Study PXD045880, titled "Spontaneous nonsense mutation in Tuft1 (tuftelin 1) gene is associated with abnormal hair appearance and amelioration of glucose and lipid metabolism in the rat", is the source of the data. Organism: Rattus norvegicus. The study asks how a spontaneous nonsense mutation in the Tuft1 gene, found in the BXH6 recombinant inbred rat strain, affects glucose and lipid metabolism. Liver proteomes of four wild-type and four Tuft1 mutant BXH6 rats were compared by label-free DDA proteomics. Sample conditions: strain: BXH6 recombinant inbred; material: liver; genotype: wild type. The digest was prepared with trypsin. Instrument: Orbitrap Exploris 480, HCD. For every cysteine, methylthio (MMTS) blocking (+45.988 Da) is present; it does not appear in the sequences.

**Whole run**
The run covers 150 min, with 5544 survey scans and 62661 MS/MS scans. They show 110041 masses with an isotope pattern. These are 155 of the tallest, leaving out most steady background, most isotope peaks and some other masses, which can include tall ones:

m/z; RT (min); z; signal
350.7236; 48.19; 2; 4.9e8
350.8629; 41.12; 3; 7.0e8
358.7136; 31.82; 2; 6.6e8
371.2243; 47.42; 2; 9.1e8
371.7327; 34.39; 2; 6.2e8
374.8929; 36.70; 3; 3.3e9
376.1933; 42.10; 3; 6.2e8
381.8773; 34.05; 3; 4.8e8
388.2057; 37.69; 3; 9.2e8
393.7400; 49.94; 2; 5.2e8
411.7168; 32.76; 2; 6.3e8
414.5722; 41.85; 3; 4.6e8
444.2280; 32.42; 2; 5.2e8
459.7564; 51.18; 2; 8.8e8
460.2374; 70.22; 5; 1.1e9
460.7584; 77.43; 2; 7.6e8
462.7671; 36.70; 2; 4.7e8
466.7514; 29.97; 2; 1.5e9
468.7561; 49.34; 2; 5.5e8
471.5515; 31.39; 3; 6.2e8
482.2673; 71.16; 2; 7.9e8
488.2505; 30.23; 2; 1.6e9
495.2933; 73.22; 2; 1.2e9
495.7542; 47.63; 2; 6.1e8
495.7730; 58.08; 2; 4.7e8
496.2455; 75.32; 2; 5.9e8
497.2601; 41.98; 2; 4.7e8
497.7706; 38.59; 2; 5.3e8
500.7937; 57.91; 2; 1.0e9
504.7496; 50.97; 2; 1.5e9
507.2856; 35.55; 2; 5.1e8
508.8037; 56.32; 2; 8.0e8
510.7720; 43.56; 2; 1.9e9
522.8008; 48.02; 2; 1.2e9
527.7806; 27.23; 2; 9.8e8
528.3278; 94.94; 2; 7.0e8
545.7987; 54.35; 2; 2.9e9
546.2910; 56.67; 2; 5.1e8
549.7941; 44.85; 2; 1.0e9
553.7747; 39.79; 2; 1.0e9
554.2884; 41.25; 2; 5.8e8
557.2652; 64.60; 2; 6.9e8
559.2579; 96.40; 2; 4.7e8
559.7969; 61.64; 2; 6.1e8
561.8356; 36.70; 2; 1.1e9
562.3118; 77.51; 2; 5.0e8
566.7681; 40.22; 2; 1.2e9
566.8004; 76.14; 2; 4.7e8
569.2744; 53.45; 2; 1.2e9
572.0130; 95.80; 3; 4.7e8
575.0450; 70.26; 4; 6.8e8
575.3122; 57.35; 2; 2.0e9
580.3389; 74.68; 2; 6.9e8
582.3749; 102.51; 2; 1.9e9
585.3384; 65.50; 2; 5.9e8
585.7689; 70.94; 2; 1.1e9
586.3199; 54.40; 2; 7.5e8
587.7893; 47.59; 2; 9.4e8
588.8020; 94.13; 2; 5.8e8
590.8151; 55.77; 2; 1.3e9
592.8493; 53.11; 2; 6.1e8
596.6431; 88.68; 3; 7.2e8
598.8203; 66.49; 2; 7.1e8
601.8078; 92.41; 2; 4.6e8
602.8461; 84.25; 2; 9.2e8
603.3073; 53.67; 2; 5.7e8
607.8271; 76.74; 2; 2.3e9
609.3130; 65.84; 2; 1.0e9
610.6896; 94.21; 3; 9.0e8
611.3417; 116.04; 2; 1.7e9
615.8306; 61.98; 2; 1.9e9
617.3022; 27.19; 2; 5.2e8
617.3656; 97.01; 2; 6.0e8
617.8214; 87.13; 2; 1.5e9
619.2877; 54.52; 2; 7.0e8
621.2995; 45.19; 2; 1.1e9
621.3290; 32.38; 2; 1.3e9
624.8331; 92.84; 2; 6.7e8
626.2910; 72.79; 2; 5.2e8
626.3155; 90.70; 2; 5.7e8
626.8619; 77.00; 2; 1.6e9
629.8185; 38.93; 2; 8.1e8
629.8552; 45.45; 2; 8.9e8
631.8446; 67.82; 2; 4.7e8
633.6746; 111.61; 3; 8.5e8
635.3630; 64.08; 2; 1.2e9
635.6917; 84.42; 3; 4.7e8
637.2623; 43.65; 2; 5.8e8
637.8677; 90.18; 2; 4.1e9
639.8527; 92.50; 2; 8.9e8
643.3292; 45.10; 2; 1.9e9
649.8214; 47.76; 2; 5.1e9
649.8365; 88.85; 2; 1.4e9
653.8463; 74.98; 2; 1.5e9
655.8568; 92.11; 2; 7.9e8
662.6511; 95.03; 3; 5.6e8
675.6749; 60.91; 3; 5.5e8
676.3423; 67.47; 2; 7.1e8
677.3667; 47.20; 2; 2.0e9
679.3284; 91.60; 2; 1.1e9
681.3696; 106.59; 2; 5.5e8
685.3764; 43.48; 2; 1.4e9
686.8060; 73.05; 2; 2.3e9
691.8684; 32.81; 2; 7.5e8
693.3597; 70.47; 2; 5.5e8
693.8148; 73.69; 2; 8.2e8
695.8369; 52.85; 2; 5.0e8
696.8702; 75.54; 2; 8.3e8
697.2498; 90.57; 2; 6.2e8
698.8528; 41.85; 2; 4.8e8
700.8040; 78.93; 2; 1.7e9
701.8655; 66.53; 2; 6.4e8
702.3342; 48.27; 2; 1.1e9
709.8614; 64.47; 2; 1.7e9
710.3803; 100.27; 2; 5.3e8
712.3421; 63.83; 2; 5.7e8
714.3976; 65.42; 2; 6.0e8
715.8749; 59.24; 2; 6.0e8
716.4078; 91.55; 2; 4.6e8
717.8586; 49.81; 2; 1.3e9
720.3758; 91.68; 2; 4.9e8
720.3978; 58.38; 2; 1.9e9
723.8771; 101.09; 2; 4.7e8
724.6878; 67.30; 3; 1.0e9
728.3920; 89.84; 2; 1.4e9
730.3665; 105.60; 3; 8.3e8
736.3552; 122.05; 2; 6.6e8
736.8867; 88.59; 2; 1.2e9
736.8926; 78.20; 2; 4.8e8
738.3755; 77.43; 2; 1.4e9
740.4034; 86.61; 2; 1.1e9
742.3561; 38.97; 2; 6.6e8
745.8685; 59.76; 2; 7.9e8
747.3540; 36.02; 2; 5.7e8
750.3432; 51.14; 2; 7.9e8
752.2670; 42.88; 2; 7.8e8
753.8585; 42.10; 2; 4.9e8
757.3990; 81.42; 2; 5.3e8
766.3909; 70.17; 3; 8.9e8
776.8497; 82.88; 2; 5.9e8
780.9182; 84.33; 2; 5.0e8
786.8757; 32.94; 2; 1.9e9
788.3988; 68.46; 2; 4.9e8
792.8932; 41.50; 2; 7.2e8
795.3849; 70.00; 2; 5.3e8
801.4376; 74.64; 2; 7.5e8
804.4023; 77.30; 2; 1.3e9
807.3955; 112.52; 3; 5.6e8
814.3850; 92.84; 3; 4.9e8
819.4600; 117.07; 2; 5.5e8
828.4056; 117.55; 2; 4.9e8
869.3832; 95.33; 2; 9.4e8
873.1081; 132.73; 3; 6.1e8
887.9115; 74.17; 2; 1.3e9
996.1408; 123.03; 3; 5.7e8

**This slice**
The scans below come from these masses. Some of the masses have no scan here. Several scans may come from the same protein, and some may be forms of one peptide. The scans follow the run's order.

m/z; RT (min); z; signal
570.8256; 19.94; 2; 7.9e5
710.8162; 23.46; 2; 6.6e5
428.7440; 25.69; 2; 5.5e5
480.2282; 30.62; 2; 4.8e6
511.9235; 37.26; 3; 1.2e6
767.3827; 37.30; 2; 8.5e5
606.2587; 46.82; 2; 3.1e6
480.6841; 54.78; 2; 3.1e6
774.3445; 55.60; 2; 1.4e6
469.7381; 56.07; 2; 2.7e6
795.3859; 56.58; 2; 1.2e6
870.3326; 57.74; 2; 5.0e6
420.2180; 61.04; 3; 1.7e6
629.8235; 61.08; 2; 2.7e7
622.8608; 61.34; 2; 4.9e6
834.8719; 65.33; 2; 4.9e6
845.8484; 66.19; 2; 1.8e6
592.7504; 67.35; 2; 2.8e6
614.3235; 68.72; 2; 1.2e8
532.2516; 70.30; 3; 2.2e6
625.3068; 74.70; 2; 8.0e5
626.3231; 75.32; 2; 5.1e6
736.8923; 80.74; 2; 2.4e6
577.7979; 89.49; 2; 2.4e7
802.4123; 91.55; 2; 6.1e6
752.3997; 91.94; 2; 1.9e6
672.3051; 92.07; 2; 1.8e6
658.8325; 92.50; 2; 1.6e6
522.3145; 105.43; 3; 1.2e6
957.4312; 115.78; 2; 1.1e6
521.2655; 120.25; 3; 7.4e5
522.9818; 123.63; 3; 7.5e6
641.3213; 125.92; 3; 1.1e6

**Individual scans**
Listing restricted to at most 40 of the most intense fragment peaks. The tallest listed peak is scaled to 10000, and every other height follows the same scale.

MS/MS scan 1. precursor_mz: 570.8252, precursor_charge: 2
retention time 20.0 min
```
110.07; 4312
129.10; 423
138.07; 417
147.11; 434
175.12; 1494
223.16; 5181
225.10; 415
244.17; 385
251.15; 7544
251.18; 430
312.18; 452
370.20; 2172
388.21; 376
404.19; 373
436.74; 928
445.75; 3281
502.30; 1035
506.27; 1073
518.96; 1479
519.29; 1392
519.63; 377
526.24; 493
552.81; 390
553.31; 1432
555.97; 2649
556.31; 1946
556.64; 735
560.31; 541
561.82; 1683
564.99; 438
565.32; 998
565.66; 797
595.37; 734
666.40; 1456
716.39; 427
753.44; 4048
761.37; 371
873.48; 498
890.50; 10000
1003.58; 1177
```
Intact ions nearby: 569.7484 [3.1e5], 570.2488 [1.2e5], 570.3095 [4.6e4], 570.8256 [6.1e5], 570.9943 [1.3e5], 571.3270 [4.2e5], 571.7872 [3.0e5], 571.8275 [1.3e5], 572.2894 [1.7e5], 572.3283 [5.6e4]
Fragment matches: y1 +R 175.12; y2 +H 312.18; y5 +GII 595.37; y6 +A 666.40; y7 +S 753.44; y8 +H 890.50; y8++ 445.75; y9 +L 1003.58; y9++ 502.30; b2 +HL 251.15; b3 +H 388.21; b7 716.39; y8-NH3 873.48; y8-H2O++ 436.74; b3-H2O 370.20; a2 223.16; precursor-H2O++ 561.82; internal HS 225.10; H immonium 110.07
Sequences that fit:
  HLHSAGIIHR - very high, 99%
Source protein: Mitogen-activated protein kinase 9 (Mapk9, P49186) (or a close relative)

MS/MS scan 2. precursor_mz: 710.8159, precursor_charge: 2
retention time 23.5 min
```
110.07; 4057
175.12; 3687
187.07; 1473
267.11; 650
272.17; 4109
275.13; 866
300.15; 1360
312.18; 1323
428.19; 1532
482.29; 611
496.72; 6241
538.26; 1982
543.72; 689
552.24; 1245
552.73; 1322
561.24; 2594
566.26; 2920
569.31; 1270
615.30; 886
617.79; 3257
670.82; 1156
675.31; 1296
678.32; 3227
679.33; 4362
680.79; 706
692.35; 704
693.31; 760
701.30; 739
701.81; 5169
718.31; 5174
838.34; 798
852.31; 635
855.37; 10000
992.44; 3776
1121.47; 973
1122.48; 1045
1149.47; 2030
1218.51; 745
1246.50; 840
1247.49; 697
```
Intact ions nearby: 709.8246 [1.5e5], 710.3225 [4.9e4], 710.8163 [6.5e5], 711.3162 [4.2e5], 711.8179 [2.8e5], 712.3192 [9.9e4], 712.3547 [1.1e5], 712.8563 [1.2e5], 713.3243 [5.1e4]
Fragment matches: y1 +R 175.12; y2 +H 312.18; y4 +GL 482.29; y5 +S 569.31; y6 +C 718.31; y7 +H 855.37; y7++ 428.19; y8 +H 992.44; y8++ 496.72; y9 +E 1121.47; y9++ 561.24; y10++ +I 617.79; b2 +GE 187.07; b3 +I 300.15; b5 +EH 566.26; b7 +HC 852.31; b11 1246.50; y7-NH3 838.34; y9-H2O++ 552.24; y9-NH3++ 552.73; a5 538.26; a11 1218.51; precursor-H2O++ 701.81; internal EH 267.11; internal HH 275.13; H immonium 110.07; y9 isotope 1122.48
Sequences that fit:
  GEIEHHCSGLHR - very high, 99%
Source protein: Golgi apparatus protein 1 (Glg1, Q62638)

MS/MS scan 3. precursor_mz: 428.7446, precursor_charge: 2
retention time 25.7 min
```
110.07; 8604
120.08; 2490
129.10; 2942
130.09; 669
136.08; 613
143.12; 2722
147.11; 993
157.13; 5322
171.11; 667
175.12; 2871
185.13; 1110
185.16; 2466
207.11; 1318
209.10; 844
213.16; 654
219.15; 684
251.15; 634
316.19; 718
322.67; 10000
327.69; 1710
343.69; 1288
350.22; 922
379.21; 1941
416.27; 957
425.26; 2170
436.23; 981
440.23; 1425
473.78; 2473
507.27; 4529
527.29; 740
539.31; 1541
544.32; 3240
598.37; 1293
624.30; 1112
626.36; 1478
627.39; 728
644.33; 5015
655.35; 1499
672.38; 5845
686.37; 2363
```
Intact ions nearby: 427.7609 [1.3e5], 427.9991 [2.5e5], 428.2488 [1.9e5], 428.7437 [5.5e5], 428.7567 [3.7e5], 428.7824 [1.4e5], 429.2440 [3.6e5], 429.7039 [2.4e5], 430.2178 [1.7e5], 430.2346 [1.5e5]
Fragment matches: y1 +R 175.12; y3 +NF 436.23; y4 +A 507.27; y5 +H 644.33; y5++ 322.67; y6++ +L 379.21; b2 +VL 213.16; b3 +H 350.22; a2 185.16; internal HA 209.10; internal LH 251.15; H immonium 110.07; F immonium 120.08
Sequences that fit:
  VLHANFR - very high, 98%
Source protein: Serpin family A member 4 (Serpina4, A0ABK0LIE8)

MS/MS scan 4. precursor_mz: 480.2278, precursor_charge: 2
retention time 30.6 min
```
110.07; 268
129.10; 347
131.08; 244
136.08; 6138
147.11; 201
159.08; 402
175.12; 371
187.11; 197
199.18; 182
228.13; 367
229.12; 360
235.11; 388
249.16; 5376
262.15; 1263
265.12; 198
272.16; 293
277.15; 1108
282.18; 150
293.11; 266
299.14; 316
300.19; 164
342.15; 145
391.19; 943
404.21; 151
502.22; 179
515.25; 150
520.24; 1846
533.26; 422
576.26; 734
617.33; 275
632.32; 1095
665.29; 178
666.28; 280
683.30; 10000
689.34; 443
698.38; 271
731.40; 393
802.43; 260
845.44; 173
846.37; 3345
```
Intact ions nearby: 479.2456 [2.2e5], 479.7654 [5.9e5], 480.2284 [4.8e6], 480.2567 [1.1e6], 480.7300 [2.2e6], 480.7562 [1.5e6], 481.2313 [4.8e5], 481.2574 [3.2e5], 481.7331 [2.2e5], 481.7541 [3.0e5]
Fragment matches: y1 +R 175.12; y2 +S 262.15; y3 +E 391.19; y4 +E 520.24; y5 +Y 683.30; y5++ 342.15; y6 +Y 846.37; b2 +LY 277.15; y4-H2O 502.22; y5-H2O 665.29; y5-NH3 666.28; a2 249.16; internal YE-CO 265.12; internal YE 293.11; Y immonium 136.08
Sequences that fit:
  LYYEESR - very high, 99%
Source protein: Complement factor H (Cfh, Q91YB6)

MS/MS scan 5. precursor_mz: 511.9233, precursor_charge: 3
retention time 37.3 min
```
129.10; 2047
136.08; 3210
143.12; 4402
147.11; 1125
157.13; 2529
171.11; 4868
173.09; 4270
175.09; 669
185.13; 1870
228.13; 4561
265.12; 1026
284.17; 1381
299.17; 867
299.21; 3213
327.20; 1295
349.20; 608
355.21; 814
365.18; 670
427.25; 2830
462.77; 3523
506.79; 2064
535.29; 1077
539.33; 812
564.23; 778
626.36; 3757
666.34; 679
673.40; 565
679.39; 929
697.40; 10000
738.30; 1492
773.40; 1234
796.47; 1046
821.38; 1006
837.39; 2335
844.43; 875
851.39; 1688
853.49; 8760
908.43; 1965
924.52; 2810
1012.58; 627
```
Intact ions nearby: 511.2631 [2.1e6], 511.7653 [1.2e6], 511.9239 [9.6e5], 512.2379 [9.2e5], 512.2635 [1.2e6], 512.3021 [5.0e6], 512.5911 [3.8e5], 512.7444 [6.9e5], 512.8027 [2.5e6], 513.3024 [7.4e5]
Fragment matches: y1 +K 147.11; y5 673.40; y8 +PEL 1012.58; y8++ 506.79; y1-H2O 129.10; a2 265.12; Y immonium 136.08
Sequences that fit:
  YENDPELEQIRK - high, 90%
Source protein: Acireductone dioxygenase (Adi1, Q562C9)
Probable co-eluting peptide: IAGNMGLAM[Oxidation]K/2 at m/z 511.26, with b2 185.13; y3 365.18; y5 535.29; y8 837.39; y9 908.43

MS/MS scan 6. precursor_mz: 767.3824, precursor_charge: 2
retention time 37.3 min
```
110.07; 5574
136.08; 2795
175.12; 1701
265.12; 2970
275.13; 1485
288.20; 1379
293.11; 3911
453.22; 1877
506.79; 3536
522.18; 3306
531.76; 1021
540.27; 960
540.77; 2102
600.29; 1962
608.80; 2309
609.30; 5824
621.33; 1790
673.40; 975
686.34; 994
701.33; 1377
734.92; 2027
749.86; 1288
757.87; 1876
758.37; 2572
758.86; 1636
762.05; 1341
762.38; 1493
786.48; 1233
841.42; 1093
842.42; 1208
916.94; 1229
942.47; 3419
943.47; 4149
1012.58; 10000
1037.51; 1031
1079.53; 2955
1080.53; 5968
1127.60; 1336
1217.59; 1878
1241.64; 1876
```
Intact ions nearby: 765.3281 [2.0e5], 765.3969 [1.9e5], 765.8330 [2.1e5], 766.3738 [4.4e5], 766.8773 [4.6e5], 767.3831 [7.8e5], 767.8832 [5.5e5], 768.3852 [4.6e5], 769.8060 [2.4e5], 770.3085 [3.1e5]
The same neutral mass as scan 5, in a different charge state and at about the same time. The peaks in common include that scan's y5, y8 and y8++.
Fragment matches: y5 673.40; y6 +L 786.48; y8 +PE 1012.58; y8++ 506.79; y9 +D 1127.60; y10 +N 1241.64; y10++ 621.33; b2 +YE 293.11; b4 +ND 522.18; a2 265.12; Y immonium 136.08
Sequences that fit:
  YENDPELEQIRK - high, 90%
Source protein: Acireductone dioxygenase (Adi1, Q562C9)

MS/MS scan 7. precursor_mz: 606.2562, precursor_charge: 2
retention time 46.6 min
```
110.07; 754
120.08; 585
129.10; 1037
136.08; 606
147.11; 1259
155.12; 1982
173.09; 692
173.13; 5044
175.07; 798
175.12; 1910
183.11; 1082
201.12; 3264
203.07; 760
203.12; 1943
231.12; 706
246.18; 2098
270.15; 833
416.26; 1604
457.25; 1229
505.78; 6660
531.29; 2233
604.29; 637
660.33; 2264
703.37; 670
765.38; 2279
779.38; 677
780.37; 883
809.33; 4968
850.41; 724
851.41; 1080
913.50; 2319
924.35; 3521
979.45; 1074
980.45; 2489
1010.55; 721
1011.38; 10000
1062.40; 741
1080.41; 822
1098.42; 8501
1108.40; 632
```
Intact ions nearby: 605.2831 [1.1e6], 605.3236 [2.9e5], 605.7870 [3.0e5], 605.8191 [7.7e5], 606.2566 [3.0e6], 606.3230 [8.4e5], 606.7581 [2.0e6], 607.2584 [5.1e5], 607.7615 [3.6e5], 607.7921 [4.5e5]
Fragment matches: y1 +R 175.12; y3 +QI 416.26; y4 +D 531.29; y5 +E 660.33; y6 +C 809.33; y7 +D 924.35; y8 +S 1011.38; y9 +S 1098.42; b2 +LS 201.12; y9-H2O 1080.41; b2-H2O 183.11; b3-H2O 270.15; a2 173.13; internal SS 175.07; internal SD 203.07
Sequences that fit:
  LSSDCEDQIR - very high, 99%
Source protein: Golgi apparatus protein 1 (Glg1, Q62638)

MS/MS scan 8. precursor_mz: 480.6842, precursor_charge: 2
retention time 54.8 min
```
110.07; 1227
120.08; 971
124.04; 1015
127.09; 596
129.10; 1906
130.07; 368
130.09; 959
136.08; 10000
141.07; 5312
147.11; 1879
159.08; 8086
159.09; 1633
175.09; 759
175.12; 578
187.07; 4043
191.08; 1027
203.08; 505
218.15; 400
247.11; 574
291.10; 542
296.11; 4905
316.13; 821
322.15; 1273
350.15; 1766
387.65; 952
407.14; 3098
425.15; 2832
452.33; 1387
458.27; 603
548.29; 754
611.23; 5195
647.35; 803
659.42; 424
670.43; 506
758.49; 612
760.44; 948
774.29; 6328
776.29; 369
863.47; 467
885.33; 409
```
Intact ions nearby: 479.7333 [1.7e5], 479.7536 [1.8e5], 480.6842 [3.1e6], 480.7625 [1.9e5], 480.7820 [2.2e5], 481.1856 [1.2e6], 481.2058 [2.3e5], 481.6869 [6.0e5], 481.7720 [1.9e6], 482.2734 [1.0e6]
Fragment matches: y1 +K 147.11; y2 +C 296.11; y3 +E 425.15; y4 +W 611.23; y5 +Y 774.29; y5++ 387.65; b2 +GE 187.07; y1-H2O 129.10; y1-NH3 130.09; y3-H2O 407.14; y6-H2O 885.33; a2 159.08; internal WE 316.13; internal YW-CO 322.15; internal YW 350.15; Y immonium 136.08; W immonium 159.09
Sequences that fit:
  GEYWECK - very high, 98%
Source protein: Oxysterol-binding protein (Osbp, D4A9D8)

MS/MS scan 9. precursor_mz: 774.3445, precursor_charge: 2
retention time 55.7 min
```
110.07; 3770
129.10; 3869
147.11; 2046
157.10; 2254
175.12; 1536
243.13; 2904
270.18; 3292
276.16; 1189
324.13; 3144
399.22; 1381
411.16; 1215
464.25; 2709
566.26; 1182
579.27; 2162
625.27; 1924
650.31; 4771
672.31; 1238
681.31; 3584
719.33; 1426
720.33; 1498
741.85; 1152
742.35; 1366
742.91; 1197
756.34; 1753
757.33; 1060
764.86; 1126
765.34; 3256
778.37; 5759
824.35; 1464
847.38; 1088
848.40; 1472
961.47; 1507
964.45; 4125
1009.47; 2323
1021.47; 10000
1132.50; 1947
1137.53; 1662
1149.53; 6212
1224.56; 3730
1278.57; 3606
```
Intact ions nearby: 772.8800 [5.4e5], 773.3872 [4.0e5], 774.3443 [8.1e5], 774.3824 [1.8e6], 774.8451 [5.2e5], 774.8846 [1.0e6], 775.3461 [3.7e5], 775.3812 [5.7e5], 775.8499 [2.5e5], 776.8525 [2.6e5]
Fragment matches: y1 +K 147.11; y2 +E 276.16; y5 +SCL 625.27; y9 1009.47; y10 +Q 1137.53; y11 +S 1224.56; y12++ +H 681.31; b3 +DAH 324.13; b4 +S 411.16; b8 824.35; y1-H2O 129.10; y12-H2O++ 672.31; precursor-H2O++ 765.34; H immonium 110.07
Sequences that fit:
  DAHSQGEVVSCLEK - very high, 99%
Source protein: Golgi apparatus protein 1 (Glg1, Q62638)

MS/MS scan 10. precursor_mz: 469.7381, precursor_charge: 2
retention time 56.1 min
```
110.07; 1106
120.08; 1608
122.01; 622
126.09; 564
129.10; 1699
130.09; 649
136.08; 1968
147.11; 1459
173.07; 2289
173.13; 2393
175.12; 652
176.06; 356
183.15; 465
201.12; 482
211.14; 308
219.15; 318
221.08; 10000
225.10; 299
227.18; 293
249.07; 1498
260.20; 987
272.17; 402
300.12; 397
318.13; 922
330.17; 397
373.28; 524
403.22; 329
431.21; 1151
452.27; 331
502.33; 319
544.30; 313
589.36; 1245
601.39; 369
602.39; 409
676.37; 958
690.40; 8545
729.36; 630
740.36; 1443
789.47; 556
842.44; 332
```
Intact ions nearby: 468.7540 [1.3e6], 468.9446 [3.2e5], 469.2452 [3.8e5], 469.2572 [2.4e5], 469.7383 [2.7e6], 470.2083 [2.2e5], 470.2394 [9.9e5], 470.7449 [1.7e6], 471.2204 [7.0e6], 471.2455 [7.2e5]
Fragment matches: y1 +K 147.11; y2 +L 260.20; y3 +L 373.28; y4 +E 502.33; y5 +S 589.36; y6 +T 690.40; y7 +V 789.47; b2 +CV 249.07; y1-H2O 129.10; y1-NH3 130.09; a1 122.01; a2 221.08; internal VT-CO 173.13; internal VT 201.12; internal LL 227.18; internal TSE-H2O 300.12; internal TSE 318.13; internal SEL 330.17; internal TSEL 431.21
Sequences that fit:
  CVTSELLK - very high, 99%
Source protein: Eukaryotic translation initiation factor 3 subunit G (Eif3g, Q5RK09)

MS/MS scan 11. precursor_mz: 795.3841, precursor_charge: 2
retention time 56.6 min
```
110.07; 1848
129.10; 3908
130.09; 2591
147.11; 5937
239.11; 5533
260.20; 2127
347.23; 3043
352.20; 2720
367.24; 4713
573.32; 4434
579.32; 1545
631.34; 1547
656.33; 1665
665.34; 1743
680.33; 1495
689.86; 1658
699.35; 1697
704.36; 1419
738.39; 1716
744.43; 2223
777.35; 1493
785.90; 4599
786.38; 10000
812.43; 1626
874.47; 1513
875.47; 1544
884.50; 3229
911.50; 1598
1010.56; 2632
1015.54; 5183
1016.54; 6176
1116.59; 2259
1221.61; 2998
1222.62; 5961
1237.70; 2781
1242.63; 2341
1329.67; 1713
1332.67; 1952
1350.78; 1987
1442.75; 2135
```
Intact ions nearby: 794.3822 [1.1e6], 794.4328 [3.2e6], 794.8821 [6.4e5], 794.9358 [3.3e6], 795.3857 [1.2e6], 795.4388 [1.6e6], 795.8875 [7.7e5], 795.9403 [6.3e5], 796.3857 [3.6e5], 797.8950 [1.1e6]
Fragment matches: y1 +K 147.11; y2 +I 260.20; y5 +ENQ 631.34; y6 +L 744.43; y10 1116.59; y12 +SE 1332.67; y1-H2O 129.10; y1-NH3 130.09; precursor-H2O++ 786.38
Sequences that fit:
  QESEGSDLLENQIK - high, 90%
Source protein: Vacuolar protein sorting 13 homolog C (Vps13c, A0A8I5ZMR7)

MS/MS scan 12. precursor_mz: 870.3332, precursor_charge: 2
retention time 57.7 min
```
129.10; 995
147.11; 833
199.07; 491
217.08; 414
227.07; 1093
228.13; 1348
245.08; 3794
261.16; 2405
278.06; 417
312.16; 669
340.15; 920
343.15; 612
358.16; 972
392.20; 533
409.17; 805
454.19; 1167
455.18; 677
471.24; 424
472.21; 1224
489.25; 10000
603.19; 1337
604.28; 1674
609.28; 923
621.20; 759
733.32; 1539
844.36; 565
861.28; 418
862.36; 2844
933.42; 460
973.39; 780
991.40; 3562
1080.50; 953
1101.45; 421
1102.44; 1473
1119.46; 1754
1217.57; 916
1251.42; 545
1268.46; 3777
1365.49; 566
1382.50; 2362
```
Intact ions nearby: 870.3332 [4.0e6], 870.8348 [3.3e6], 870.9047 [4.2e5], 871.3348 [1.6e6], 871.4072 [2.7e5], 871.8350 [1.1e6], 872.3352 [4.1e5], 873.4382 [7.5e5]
Fragment matches: y1 +K 147.11; y2 +N 261.16; y3 +M 392.20; y4 +P 489.25; y5 +D 604.28; y6 +E 733.32; y7 +E 862.36; y8 +E 991.40; y9 +Q 1119.46; y10 +C 1268.46; y11 +N 1382.50; b2 +ED 245.08; b3 +L 358.16; b5 +NC 621.20; b10 1251.42; y1-H2O 129.10; y4-H2O 471.24; y8-H2O 973.39; y9-H2O 1101.45; y9-NH3 1102.44; y11-NH3 1365.49; b2-H2O 227.07; b3-H2O 340.15; b4-H2O 454.19; b4-NH3 455.18; b5-H2O 603.19; b7-NH3 861.28; a2 217.08; internal LN 228.13; internal CQ 278.06; internal PMN 343.15
Sequences that fit:
  EDLNCQEEEDPMNK - very high, 99%
Source protein: Eukaryotic translation initiation factor 3 subunit G (Eif3g, Q5RK09)

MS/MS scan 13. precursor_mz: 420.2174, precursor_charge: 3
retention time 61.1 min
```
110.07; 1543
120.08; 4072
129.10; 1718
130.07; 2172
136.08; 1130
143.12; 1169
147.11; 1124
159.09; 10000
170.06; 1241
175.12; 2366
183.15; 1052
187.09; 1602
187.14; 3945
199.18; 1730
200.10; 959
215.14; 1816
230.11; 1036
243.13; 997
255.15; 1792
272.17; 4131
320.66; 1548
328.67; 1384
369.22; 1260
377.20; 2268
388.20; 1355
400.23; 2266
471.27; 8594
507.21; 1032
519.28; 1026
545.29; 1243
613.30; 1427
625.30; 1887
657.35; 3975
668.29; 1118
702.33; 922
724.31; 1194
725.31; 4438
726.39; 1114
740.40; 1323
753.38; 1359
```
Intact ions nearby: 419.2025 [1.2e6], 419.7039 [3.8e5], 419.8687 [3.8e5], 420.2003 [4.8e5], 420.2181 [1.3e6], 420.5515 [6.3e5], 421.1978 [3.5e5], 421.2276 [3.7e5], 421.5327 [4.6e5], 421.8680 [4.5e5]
Fragment matches: y1 +R 175.12; y2 +P 272.17; y3 +Q 400.23; y4 +A 471.27; y5 +W 657.35; b2 +TQ 230.11; y2-NH3 255.15; y5-NH3++ 320.66; internal QA 200.10; W immonium 159.09
Sequences that fit:
  TQAMGLWAQPR - very high, 99%
Source protein: Alpha-methylacyl-CoA racemase (Amacr, P70473)

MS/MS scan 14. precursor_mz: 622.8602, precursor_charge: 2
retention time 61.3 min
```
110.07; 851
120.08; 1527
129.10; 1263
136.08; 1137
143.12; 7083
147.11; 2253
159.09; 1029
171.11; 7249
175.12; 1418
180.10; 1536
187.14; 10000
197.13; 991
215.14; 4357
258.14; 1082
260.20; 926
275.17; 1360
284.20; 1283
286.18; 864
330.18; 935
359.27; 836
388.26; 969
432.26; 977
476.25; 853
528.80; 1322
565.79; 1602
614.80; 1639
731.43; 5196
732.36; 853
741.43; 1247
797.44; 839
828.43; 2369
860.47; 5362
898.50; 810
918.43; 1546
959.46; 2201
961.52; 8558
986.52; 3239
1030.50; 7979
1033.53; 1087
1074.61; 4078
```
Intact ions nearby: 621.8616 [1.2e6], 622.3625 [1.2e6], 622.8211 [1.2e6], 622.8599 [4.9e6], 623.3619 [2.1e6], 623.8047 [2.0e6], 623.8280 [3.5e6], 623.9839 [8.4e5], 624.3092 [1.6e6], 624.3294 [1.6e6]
Fragment matches: y1 +K 147.11; y2 +I 260.20; y3 +V 359.27; y7 731.43; y8 +E 860.47; y9 +T 961.52; y10 +L 1074.61; b2 +AV 171.11; b3 +L 284.20; y1-H2O 129.10; y10-H2O++ 528.80; a2 143.12; internal LT-CO 187.14; internal LT-H2O 197.13; internal LT 215.14
Sequences that fit:
  AVLTEGTDVVIK - very high, 99%
Source protein: Isoleucine--tRNA ligase, mitochondrial (Iars2, A0A0G2K261)

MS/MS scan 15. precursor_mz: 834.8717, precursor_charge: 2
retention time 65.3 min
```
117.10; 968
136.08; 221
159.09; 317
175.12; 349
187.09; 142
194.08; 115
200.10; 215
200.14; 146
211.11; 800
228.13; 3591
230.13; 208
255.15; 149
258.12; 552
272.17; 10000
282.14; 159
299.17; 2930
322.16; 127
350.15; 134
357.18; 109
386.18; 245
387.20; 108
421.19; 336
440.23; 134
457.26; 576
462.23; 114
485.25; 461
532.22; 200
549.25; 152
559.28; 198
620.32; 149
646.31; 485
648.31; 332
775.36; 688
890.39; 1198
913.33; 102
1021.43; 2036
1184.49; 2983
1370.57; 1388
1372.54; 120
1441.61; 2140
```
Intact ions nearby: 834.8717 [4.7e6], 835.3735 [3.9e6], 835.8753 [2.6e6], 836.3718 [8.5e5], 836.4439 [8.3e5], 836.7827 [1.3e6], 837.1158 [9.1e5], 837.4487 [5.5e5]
Fragment matches: y1 +R 175.12; y2 +P 272.17; y3 +D 387.20; y5 +TA 559.28; y6 +S 646.31; y7 +E 775.36; y8 +D 890.39; y9 +M 1021.43; y10 +Y 1184.49; y11 +W 1370.57; y12 +A 1441.61; b2 +VQ 228.13; b3 +A 299.17; b4 +W 485.25; b5 +Y 648.31; y2-NH3 255.15; b2-NH3 211.11; b3-NH3 282.14; a2 200.14; a4 457.26; a5 620.32; internal QA 200.10; internal AW-CO 230.13; internal AW 258.12; internal WY-CO 322.16; internal WY 350.15; internal QAW 386.18; internal AWY 421.19; Y immonium 136.08; W immonium 159.09
Sequences that fit:
  VQAWYMDESTADPR - very high, 99%
Source protein: Acireductone dioxygenase (Adi1, Q562C9)

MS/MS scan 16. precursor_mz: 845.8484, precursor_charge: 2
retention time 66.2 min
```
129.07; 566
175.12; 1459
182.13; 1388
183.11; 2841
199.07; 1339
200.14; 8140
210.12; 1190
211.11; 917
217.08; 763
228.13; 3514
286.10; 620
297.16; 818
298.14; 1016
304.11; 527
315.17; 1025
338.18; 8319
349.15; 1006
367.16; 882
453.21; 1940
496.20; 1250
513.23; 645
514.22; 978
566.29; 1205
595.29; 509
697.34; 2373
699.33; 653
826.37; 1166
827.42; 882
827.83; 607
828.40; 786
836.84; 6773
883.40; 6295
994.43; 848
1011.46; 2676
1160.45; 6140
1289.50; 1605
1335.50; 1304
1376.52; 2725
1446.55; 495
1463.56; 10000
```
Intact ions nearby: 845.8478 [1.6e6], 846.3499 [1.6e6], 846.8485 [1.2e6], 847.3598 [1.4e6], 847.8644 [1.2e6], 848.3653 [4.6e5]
Fragment matches: y1 +R 175.12; y2 +Y 338.18; y3 +D 453.21; y4 +L 566.29; y5 +M 697.34; y6 +E 826.37; y7 +G 883.40; y8 +Q 1011.46; y9 +C 1160.45; y10 +E 1289.50; y11 +S 1376.52; y12 +S 1463.56; b2 +QV 228.13; b3 +S 315.17; y8-NH3 994.43; b2-H2O 210.12; b2-NH3 211.11; b3-H2O 297.16; b3-NH3 298.14; b5-H2O 513.23; b5-NH3 514.22; b12-H2O 1335.50; a2 200.14; precursor-H2O++ 836.84; internal SE-H2O 199.07; internal SE 217.08; internal SSE-H2O 286.10; internal SSE 304.11
Sequences that fit:
  QVSSECQGEMLDYR - very high, 99%
Source protein: Golgi apparatus protein 1 (Glg1, Q62638)

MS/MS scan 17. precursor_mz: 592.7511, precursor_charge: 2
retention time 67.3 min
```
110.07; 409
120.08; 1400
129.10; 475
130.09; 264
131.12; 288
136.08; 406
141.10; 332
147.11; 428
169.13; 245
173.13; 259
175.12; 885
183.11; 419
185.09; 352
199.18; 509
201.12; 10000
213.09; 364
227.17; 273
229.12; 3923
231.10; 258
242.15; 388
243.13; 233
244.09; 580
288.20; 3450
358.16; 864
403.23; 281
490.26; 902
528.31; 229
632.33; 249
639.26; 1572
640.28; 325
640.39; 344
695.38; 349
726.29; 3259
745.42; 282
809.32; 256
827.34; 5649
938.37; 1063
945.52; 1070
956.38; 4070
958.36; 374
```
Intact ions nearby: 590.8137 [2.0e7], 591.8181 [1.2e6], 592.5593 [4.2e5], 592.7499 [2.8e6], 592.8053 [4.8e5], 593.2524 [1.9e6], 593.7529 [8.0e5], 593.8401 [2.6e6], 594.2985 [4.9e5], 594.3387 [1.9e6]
Fragment matches: y1 +R 175.12; y2 +I 288.20; y3 +D 403.23; y4 +S 490.26; y5 +C 639.26; y6 +S 726.29; y7 +T 827.34; y8 +E 956.38; b2 +DL 229.12; b3 +E 358.16; y7-H2O 809.32; y8-H2O 938.37; a2 201.12; internal ET-H2O 213.09; internal ET 231.10; internal LE 243.13
Sequences that fit:
  DLETSCSDIR - very high, 99%
Source protein: Dynactin subunit 1 (Dctn1, P28023)

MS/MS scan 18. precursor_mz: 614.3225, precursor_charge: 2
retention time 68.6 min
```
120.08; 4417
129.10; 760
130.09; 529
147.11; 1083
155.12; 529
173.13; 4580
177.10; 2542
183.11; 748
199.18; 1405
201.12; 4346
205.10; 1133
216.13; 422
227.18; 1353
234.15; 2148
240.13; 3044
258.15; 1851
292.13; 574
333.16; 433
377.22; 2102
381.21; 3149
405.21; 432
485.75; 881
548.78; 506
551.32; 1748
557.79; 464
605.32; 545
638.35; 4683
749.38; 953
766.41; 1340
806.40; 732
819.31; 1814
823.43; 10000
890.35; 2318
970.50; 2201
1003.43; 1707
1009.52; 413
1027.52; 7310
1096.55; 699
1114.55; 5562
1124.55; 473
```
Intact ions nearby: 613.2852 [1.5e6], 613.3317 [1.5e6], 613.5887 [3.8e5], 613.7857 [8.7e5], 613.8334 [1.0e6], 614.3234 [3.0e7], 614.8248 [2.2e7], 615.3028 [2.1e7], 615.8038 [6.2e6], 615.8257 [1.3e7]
Fragment matches: y1 +K 147.11; y2 +S 234.15; y3 +F 381.21; y5 +GI 551.32; y6 +S 638.35; y7 +Q 766.41; y8 +G 823.43; y9 +F 970.50; y9++ 485.75; y10 +G 1027.52; y11 +S 1114.55; y11++ 557.79; b2 +LS 201.12; b3 +G 258.15; b4 +F 405.21; y1-H2O 129.10; y1-NH3 130.09; y2-H2O 216.13; y7-NH3 749.38; y8-NH3 806.40; y10-H2O 1009.52; y11-H2O 1096.55; y11-H2O++ 548.78; b2-H2O 183.11; b3-H2O 240.13; a2 173.13; a4 377.22; precursor-H2O++ 605.32; internal GF-CO 177.10; internal GF 205.10; internal SGF 292.13; F immonium 120.08
Sequences that fit:
  LSGFGQSGIFSK - very high, 99%
Source protein: Alpha-methylacyl-CoA racemase (Amacr, P70473)

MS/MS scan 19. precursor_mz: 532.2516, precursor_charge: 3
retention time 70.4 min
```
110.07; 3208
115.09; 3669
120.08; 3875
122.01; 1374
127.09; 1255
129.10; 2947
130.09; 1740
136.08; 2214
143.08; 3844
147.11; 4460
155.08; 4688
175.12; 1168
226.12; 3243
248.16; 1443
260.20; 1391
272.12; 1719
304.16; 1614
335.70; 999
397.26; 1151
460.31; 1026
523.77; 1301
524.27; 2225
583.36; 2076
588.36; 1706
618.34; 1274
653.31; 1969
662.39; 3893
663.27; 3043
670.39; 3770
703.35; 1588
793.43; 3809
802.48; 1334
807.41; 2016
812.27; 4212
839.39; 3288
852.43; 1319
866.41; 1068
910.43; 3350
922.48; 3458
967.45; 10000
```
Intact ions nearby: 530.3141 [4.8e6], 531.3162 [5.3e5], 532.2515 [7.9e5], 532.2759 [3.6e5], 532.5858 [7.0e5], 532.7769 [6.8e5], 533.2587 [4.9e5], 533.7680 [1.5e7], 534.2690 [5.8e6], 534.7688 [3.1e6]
Fragment matches: y1 +K 147.11; y2 +L 260.20; y3 +H 397.26; y5 +SV 583.36; y6 +S 670.39; y6++ 335.70; b6 663.27; b7 +C 812.27; y1-H2O 129.10; y1-NH3 130.09; H immonium 110.07
Sequences that fit:
  [Gln->pyro-Glu]-QGIDHECLSSVHLK - very high, 99%
Source protein: Pipecolic acid and sarcosine oxidase (Pipox, F7EUG0)

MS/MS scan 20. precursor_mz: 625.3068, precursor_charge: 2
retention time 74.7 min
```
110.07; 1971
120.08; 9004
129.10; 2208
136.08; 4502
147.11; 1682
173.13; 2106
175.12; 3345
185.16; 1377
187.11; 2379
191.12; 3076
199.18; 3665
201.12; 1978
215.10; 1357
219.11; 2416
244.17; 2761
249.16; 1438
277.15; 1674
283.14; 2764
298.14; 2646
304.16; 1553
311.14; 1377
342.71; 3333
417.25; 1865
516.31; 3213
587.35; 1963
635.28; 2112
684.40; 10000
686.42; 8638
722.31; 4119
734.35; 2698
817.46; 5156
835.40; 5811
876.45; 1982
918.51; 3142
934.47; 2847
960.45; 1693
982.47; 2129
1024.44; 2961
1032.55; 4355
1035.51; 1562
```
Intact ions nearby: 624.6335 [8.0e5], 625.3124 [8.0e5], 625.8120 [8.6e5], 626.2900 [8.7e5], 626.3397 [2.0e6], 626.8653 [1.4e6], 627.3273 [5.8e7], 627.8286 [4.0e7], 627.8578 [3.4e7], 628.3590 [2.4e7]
Fragment matches: y1 +R 175.12; y2 +E 304.16; y5 +MAE 635.28; y6 +S 722.31; y7 +L 835.40; y8 +V 934.47; y9 +T 1035.51; b2 +DV 215.10; b3-H2O 298.14; a2 187.11
Sequences that fit:
  DVTVLSMAEER - very high, 99%
Source protein: Zinc finger protein 638 (Zfp638, A0ABK0LYF2)
Probable co-eluting peptide: FANTMGLVIER/2 at m/z 625.84, with b2 219.11; y3 417.25; y4 516.31; y6 686.42; y7 817.46; y8 918.51; y9 1032.55

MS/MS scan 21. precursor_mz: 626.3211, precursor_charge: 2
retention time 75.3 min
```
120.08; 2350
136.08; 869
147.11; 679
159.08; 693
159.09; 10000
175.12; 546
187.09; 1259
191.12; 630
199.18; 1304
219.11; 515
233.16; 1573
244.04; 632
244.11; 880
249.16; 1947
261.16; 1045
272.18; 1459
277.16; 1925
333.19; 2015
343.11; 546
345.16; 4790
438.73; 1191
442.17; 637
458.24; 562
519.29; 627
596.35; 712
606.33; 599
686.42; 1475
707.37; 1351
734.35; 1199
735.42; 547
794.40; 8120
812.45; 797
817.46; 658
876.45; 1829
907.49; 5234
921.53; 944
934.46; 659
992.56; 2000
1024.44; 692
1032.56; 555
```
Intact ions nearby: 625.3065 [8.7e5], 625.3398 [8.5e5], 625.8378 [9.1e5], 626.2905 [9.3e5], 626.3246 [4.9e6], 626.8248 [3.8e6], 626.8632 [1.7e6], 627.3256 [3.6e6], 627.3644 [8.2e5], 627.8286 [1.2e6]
Fragment matches: y1 +K 147.11; y2 +W 333.19; y4 +SV 519.29; y5 +S 606.33; y6 +T 707.37; y7 +S 794.40; y8 +I 907.49; b2 +TG 159.08; b3 +W 345.16; b4 +I 458.24; internal GW 244.11; W immonium 159.09
Sequences that fit:
  TGWISTSSVWK - very high, 99%
Source protein: Isoleucine--tRNA ligase, mitochondrial (Iars2, A0A0G2K261)

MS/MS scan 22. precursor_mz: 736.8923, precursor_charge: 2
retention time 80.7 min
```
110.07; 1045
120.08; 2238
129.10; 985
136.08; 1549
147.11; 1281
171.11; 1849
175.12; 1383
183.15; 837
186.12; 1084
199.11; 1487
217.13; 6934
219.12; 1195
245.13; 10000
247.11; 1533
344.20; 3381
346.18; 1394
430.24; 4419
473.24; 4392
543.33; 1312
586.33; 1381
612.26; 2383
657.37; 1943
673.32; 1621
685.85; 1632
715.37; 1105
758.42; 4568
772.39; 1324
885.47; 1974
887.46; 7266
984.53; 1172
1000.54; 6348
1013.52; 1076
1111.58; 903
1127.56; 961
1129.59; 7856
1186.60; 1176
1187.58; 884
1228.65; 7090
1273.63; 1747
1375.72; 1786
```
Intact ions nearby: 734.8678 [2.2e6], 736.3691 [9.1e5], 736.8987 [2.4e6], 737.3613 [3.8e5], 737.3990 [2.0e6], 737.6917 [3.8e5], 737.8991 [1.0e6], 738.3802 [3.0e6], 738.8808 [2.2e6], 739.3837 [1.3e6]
Fragment matches: y1 +R 175.12; y4 +PAS 430.24; y5 +L 543.33; y6 +N 657.37; y7 +T 758.42; y8 +E 887.46; y9 +L 1000.54; y10 +E 1129.59; y11 +V 1228.65; y12 +F 1375.72; b2 +PF 245.13; b3 +V 344.20; b4 +E 473.24; b5 +L 586.33; b6 +E 715.37; y10-H2O 1111.58; a2 217.13; F immonium 120.08
Sequences that fit:
  PFVELETNLPASR - very high, 99%
Source protein: D-dopachrome decarboxylase (Ddt, P80254)
Probable co-eluting peptide: TPSSDVLVFDYTK/2 at m/z 736.37, with y1 147.11; b2 199.11; y5 673.32; y6 772.39; y7 885.47; y8 984.53; y10 1186.60; y11 1273.63

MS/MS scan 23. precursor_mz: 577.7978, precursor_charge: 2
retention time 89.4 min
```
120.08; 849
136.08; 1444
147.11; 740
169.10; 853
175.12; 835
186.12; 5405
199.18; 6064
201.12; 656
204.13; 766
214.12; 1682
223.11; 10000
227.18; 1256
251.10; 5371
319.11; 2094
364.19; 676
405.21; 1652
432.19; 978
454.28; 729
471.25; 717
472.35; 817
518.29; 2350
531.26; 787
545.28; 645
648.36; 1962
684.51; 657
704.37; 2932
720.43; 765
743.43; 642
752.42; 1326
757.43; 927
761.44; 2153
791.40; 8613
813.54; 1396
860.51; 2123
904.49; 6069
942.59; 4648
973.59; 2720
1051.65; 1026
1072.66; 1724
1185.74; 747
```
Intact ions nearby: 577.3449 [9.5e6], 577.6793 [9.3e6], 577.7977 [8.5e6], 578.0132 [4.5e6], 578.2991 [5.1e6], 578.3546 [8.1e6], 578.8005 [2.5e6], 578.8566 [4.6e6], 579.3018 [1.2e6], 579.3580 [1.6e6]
Fragment matches: y1 +R 175.12; y3 +TE 405.21; y4 +L 518.29; y5 +W 704.37; y6 +S 791.40; y7 +L 904.49; b2 +SY 251.10; b3 +L 364.19; a2 223.11; internal LS 201.12; Y immonium 136.08
Sequences that fit:
  SYLSWLTER - very high, 99%
Source protein: D-amino-acid oxidase (Dao, O35078)

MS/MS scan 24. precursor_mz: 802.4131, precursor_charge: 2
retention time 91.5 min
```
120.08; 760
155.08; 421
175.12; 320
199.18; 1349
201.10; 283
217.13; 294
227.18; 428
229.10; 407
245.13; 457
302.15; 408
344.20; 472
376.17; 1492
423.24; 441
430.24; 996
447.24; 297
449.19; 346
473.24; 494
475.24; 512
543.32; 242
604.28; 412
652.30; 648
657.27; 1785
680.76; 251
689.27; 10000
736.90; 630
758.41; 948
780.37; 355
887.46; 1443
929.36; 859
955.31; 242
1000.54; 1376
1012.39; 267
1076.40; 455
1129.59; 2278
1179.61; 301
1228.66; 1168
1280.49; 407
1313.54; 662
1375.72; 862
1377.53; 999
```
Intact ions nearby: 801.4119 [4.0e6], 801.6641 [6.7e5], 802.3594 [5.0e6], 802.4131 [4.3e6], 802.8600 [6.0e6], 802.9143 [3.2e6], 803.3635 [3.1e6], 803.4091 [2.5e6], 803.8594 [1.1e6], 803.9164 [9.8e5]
Compared with scan 22, the neutral mass is about 131.04 Da heavier. Recurring here: scan 22's y4, y5, y7, y8, y9, y10, y11 and y12. Moved by the same mass: scan 22's b2 to 376.17 (b3 here), b3 to 475.24 (b4 here), b4 to 604.28 (b5 here).
Fragment matches: y1 +R 175.12; y4 +PAS 430.24; y5 +L 543.32; y7 +TN 758.41; y8 +E 887.46; y9 +L 1000.54; y10 +E 1129.59; y11 +V 1228.66; y12 +F 1375.72; y13++ +P 736.90; b2 +MP 229.10; b3 +F 376.17; b4 +V 475.24; b5 +E 604.28; y2-NH3 245.13; a2 201.10; a4 447.24; internal PFV 344.20; internal PFVE 473.24; F immonium 120.08
Sequences that fit:
  MPFVELETNLPASR - very high, 99%
Source protein: D-dopachrome decarboxylase (Ddt, P80254)
Probable co-eluting peptide: IIPGFM[Oxidation]CQGGDFTR/2 at m/z 802.36, with b2 227.18; y3 423.24; y6 652.30; y7 780.37; y8 929.36; y9 1076.40; y11 1280.49

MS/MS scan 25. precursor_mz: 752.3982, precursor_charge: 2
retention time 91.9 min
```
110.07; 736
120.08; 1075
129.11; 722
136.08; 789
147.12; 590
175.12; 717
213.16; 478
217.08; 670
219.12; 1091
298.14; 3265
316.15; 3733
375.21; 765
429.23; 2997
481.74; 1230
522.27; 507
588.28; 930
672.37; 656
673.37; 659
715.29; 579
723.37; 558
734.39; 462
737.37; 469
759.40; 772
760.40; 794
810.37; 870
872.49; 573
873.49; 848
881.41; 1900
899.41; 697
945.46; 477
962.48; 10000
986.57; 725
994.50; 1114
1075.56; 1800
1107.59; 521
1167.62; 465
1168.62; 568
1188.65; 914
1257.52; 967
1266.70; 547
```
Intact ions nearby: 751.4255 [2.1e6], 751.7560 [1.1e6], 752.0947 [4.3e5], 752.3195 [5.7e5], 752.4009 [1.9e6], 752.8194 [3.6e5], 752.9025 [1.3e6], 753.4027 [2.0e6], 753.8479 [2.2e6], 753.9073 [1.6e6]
Fragment matches: y3 +PMK 375.21; y4 +F 522.27; y6 +TN 737.37; y8 +PQ 962.48; y8++ 481.74; y9 +L 1075.56; y10 +L 1188.65; b2 +DT 217.08; b3 +V 316.15; b4 +L 429.23; y8-NH3 945.46; b3-H2O 298.14; internal VL 213.16; internal PQTNF 588.28; F immonium 120.08
Sequences that fit:
  DTVLLPQTNFPMK - very high, 99%
Source protein: Isoleucine--tRNA ligase, mitochondrial (Iars2, A0A0G2K261)

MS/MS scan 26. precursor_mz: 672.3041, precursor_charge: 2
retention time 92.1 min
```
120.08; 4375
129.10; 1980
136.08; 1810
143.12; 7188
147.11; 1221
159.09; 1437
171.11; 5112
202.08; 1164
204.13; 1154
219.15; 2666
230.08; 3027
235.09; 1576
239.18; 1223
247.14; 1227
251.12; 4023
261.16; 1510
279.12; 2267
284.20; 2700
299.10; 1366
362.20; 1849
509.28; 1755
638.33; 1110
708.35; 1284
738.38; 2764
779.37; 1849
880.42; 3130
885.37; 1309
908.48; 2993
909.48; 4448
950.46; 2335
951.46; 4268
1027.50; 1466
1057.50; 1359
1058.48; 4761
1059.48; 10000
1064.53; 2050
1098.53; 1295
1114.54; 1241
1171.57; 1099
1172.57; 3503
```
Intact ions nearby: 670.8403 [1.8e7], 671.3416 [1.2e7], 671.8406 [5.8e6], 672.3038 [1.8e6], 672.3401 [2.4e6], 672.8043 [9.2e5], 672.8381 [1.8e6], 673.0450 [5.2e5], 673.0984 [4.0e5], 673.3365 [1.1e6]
Fragment matches: y1 +K 147.11; y2 +G 204.13; y6 708.35; y7 +A 779.37; y8 +T 880.42; y9 +F 1027.50; y10 +S 1114.54; b2 +ND 230.08; y1-H2O 129.10; b3-H2O 299.10; a2 202.08; F immonium 120.08
Sequences that fit:
  NDSFTACIELGK - very high, 99%
Source protein: Spectrin beta chain (Sptbn1, A6JQC5)

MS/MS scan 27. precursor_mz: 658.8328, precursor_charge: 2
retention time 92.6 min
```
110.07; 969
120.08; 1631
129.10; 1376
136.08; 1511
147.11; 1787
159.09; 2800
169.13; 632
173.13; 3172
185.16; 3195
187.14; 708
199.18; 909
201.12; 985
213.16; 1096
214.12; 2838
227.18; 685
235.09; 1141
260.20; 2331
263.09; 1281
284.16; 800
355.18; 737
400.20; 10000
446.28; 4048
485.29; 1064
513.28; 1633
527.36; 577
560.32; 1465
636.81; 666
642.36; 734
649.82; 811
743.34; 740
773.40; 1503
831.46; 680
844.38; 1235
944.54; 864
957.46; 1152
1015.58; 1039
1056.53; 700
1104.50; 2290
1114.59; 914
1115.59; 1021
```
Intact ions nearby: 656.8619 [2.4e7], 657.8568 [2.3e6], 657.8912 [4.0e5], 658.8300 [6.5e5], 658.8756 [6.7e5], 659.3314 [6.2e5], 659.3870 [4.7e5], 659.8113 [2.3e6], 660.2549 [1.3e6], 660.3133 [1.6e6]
Fragment matches: y1 +K 147.11; y5 527.36; y7 +PC 773.40; y10 +DDT 1104.50; b2 +IV 213.16; y1-H2O 129.10; a2 185.16
Sequences that fit:
  IVDDTPCPLLGK - high, 90%
Source protein: Choline transporter-like protein 2 (Slc44a2, B4F795)
Probable co-eluting peptide: CLVLTGFGGYDK/2 at m/z 659.81, with b2 263.09; y7 743.34; y8 844.38; y9 957.46; y10 1056.53

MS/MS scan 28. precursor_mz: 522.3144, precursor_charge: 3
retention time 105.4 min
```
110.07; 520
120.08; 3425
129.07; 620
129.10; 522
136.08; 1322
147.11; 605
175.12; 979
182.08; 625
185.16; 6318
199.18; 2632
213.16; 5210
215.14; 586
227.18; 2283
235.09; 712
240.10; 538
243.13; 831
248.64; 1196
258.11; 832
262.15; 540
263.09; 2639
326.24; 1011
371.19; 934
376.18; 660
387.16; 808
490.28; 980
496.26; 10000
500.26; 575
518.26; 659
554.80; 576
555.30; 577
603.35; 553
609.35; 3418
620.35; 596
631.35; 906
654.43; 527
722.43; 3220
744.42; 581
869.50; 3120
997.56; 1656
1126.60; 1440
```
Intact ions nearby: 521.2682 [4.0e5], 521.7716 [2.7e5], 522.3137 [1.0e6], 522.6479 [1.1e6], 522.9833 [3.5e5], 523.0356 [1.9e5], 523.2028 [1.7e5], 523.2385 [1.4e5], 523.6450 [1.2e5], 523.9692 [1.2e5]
Fragment matches: y1 +R 175.12; y2 +S 262.15; y4 +PH 496.26; y4++ 248.64; y5 +L 609.35; y6 +L 722.43; y7 +F 869.50; y8 +Q 997.56; y9 +E 1126.60; y10++ +L 620.35; b2 +VL 213.16; b3 +L 326.24; y8-H2O++ 490.28; y9-H2O++ 554.80; a2 185.16; internal LL-CO 199.18; internal LE-CO 215.14; internal LL 227.18; internal EQ-H2O 240.10; internal LE 243.13; internal EQ 258.11; internal LEQ 371.19; internal LEQF 518.26; H immonium 110.07; F immonium 120.08; y9-H2O++ isotope 555.30
Sequences that fit:
  VLLLEQFLLPHSR - very high, 99%
Source protein: Pipecolic acid and sarcosine oxidase (Pipox, F7EUG0)

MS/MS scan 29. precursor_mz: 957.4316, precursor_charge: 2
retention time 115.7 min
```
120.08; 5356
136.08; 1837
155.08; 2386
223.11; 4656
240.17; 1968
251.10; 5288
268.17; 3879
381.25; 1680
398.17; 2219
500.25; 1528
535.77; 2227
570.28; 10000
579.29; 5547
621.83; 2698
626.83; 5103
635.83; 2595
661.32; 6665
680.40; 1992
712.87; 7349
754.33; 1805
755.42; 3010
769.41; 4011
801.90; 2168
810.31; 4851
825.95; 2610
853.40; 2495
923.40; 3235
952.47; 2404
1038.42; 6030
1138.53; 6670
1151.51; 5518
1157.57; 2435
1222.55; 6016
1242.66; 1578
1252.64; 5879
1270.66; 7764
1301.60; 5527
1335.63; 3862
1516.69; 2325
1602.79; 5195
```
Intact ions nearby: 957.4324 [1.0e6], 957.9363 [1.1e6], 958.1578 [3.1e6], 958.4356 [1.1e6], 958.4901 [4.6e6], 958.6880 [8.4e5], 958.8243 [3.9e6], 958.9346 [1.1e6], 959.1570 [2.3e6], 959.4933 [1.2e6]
Fragment matches: y6 754.33; y7 +V 853.40; y8 +V 952.47; y10 +GE 1138.53; y11 +Y 1301.60; y13 +SQ 1516.69; b2 +SY 251.10; b3 +F 398.17; a2 223.11; F immonium 120.08; Y immonium 136.08
Sequences that fit:
  SYFSQYGEVVDCVIMK - high, 90%
Source protein: DAZ associated protein 1 (Dazap1, A0A8I6ANV1)

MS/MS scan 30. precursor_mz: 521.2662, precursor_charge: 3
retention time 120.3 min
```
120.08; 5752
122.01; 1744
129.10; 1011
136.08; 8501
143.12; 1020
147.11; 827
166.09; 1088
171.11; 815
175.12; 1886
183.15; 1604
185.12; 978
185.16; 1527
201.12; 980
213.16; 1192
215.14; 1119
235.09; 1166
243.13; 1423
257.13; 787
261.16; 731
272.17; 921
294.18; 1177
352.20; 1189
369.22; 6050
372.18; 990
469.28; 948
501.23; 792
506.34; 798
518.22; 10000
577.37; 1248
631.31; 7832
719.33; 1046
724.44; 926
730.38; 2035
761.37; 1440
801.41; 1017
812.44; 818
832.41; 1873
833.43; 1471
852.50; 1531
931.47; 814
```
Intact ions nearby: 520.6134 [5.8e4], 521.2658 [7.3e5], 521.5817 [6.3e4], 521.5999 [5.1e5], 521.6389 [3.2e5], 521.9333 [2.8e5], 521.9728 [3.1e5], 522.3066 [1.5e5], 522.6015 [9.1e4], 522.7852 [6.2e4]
Fragment matches: y1 +R 175.12; y2 +P 272.17; y3 +P 369.22; y3++ 185.12; y4 +C 518.22; y5 +L 631.31; y6 +V 730.38; y7 +A 801.41; b2 +IE 243.13; b3 +E 372.18; b6 +FLE 761.37; b7 +A 832.41; b8 +V 931.47; y3-NH3 352.20; b4-H2O 501.23; a2 215.14; internal AV-CO 143.12; internal AV 171.11; internal FL 261.16; F immonium 120.08
Sequences that fit:
  IEEFLEAVLCPPR - very high, 99%
Source protein: Chloride intracellular channel protein 1 (Clic1, Q6MG61)
Probable co-eluting peptide: VIQQLEGAFALVFK/3 at m/z 521.64, with y1 147.11; b2 213.16; y2 294.18; b4 469.28; y4 506.34; y5 577.37; y6 724.44; y8 852.50

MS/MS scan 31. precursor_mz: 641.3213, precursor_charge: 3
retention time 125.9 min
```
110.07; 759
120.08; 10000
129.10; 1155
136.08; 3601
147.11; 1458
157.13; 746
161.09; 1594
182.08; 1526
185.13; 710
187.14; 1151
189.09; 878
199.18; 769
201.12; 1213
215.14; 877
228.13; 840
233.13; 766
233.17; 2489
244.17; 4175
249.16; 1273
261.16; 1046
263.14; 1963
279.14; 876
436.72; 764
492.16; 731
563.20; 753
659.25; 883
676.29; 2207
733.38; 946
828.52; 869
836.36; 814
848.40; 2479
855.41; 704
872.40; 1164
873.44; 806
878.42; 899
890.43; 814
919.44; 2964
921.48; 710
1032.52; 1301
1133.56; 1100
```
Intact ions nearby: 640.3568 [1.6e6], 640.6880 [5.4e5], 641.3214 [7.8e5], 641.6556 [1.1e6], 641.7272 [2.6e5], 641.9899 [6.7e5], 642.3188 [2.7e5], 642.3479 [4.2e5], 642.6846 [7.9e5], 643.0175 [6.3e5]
Fragment matches: y1 +K 147.11; y2 +P 244.17; y6 733.38; y7 +D 848.40; y8 +A 919.44; y9 +L 1032.52; y10 +T 1133.56; b2 +FL 261.16; b6 676.29; b8 +LT 890.43; y1-H2O 129.10; a2 233.17; internal LA-CO 157.13; internal LA 185.13; internal LT-CO 187.14; internal LT 215.14; internal NL 228.13; internal DCNL 492.16; F immonium 120.08
Sequences that fit:
  FLDGNELTLADCNLLPK - very high, 99%
Source protein: Chloride intracellular channel protein 1 (Clic1, Q6MG61)

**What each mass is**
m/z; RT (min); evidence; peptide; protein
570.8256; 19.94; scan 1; HLHSAGIIHR; Mapk9 (or a close relative)
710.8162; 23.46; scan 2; GEIEHHCSGLHR; Glg1
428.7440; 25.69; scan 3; VLHANFR; Serpina4
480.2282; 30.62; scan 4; LYYEESR; Cfh
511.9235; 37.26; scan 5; YENDPELEQIRK; Adi1
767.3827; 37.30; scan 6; YENDPELEQIRK; Adi1
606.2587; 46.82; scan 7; LSSDCEDQIR; Glg1
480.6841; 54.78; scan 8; GEYWECK; Osbp
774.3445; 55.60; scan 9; DAHSQGEVVSCLEK; Glg1
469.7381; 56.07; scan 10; CVTSELLK; Eif3g
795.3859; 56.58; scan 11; QESEGSDLLENQIK; Vps13c
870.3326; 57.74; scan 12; EDLNCQEEEDPMNK; Eif3g
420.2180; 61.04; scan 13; TQAMGLWAQPR; Amacr
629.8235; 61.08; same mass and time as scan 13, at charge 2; TQAMGLWAQPR; Amacr
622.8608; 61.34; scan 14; AVLTEGTDVVIK; Iars2
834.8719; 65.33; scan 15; VQAWYMDESTADPR; Adi1
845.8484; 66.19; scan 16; QVSSECQGEMLDYR; Glg1
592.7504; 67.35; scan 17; DLETSCSDIR; Dctn1
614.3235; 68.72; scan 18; LSGFGQSGIFSK; Amacr
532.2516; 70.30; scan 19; [Gln->pyro-Glu]-QGIDHECLSSVHLK; Pipox
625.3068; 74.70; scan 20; DVTVLSMAEER; Zfp638
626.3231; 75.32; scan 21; TGWISTSSVWK; Iars2
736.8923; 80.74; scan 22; PFVELETNLPASR; Ddt
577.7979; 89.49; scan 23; SYLSWLTER; Dao
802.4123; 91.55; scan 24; MPFVELETNLPASR; Ddt
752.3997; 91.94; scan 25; DTVLLPQTNFPMK; Iars2
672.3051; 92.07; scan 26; NDSFTACIELGK; Sptbn1
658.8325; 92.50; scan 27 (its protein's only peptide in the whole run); IVDDTPCPLLGK; Slc44a2 (rests on one peptide)
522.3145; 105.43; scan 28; VLLLEQFLLPHSR; Pipox
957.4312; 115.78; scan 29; SYFSQYGEVVDCVIMK; Dazap1
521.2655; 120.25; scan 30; IEEFLEAVLCPPR; Clic1
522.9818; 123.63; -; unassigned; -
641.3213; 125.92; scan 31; FLDGNELTLADCNLLPK; Clic1

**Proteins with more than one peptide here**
- Scans 2, 7, 9 and 16: 4 peptides of Golgi apparatus protein 1 (Glg1, Q62638). These scans cover residues 251-264, 406-419, 438-449 and 972-981 of its 1171 residues.
- Scans 5, 6 and 15: 2 peptides of Acireductone dioxygenase (Adi1, Q562C9). These scans cover residues 2-15 and 46-57 of its 179 residues.
- Scans 10 and 12: 2 peptides of Eukaryotic translation initiation factor 3 subunit G (Eif3g, Q5RK09). These scans cover residues 25-32 and 135-148 of its 320 residues.
- Scans 13 and 18: 2 peptides of Alpha-methylacyl-CoA racemase (Amacr, P70473). These scans cover residues 107-118 and 198-208 of its 382 residues.
- Scans 14, 21 and 25: 3 peptides of Isoleucine--tRNA ligase, mitochondrial (Iars2, A0A0G2K261). These scans cover residues 62-74, 434-445 and 861-871 of its 986 residues.
- Scans 19 and 28: 2 peptides of Pipecolic acid and sarcosine oxidase (Pipox, F7EUG0). These scans cover residues 63-75 and 143-156 of its 420 residues.
- Scans 22 and 24: 2 peptides of D-dopachrome decarboxylase (Ddt, P80254). These scans cover residues 1-14 of its 118 residues.
- Scans 30 and 31: 2 peptides of Chloride intracellular channel protein 1 (Clic1, Q6MG61). These scans cover residues 80-92 and 167-183 of its 241 residues.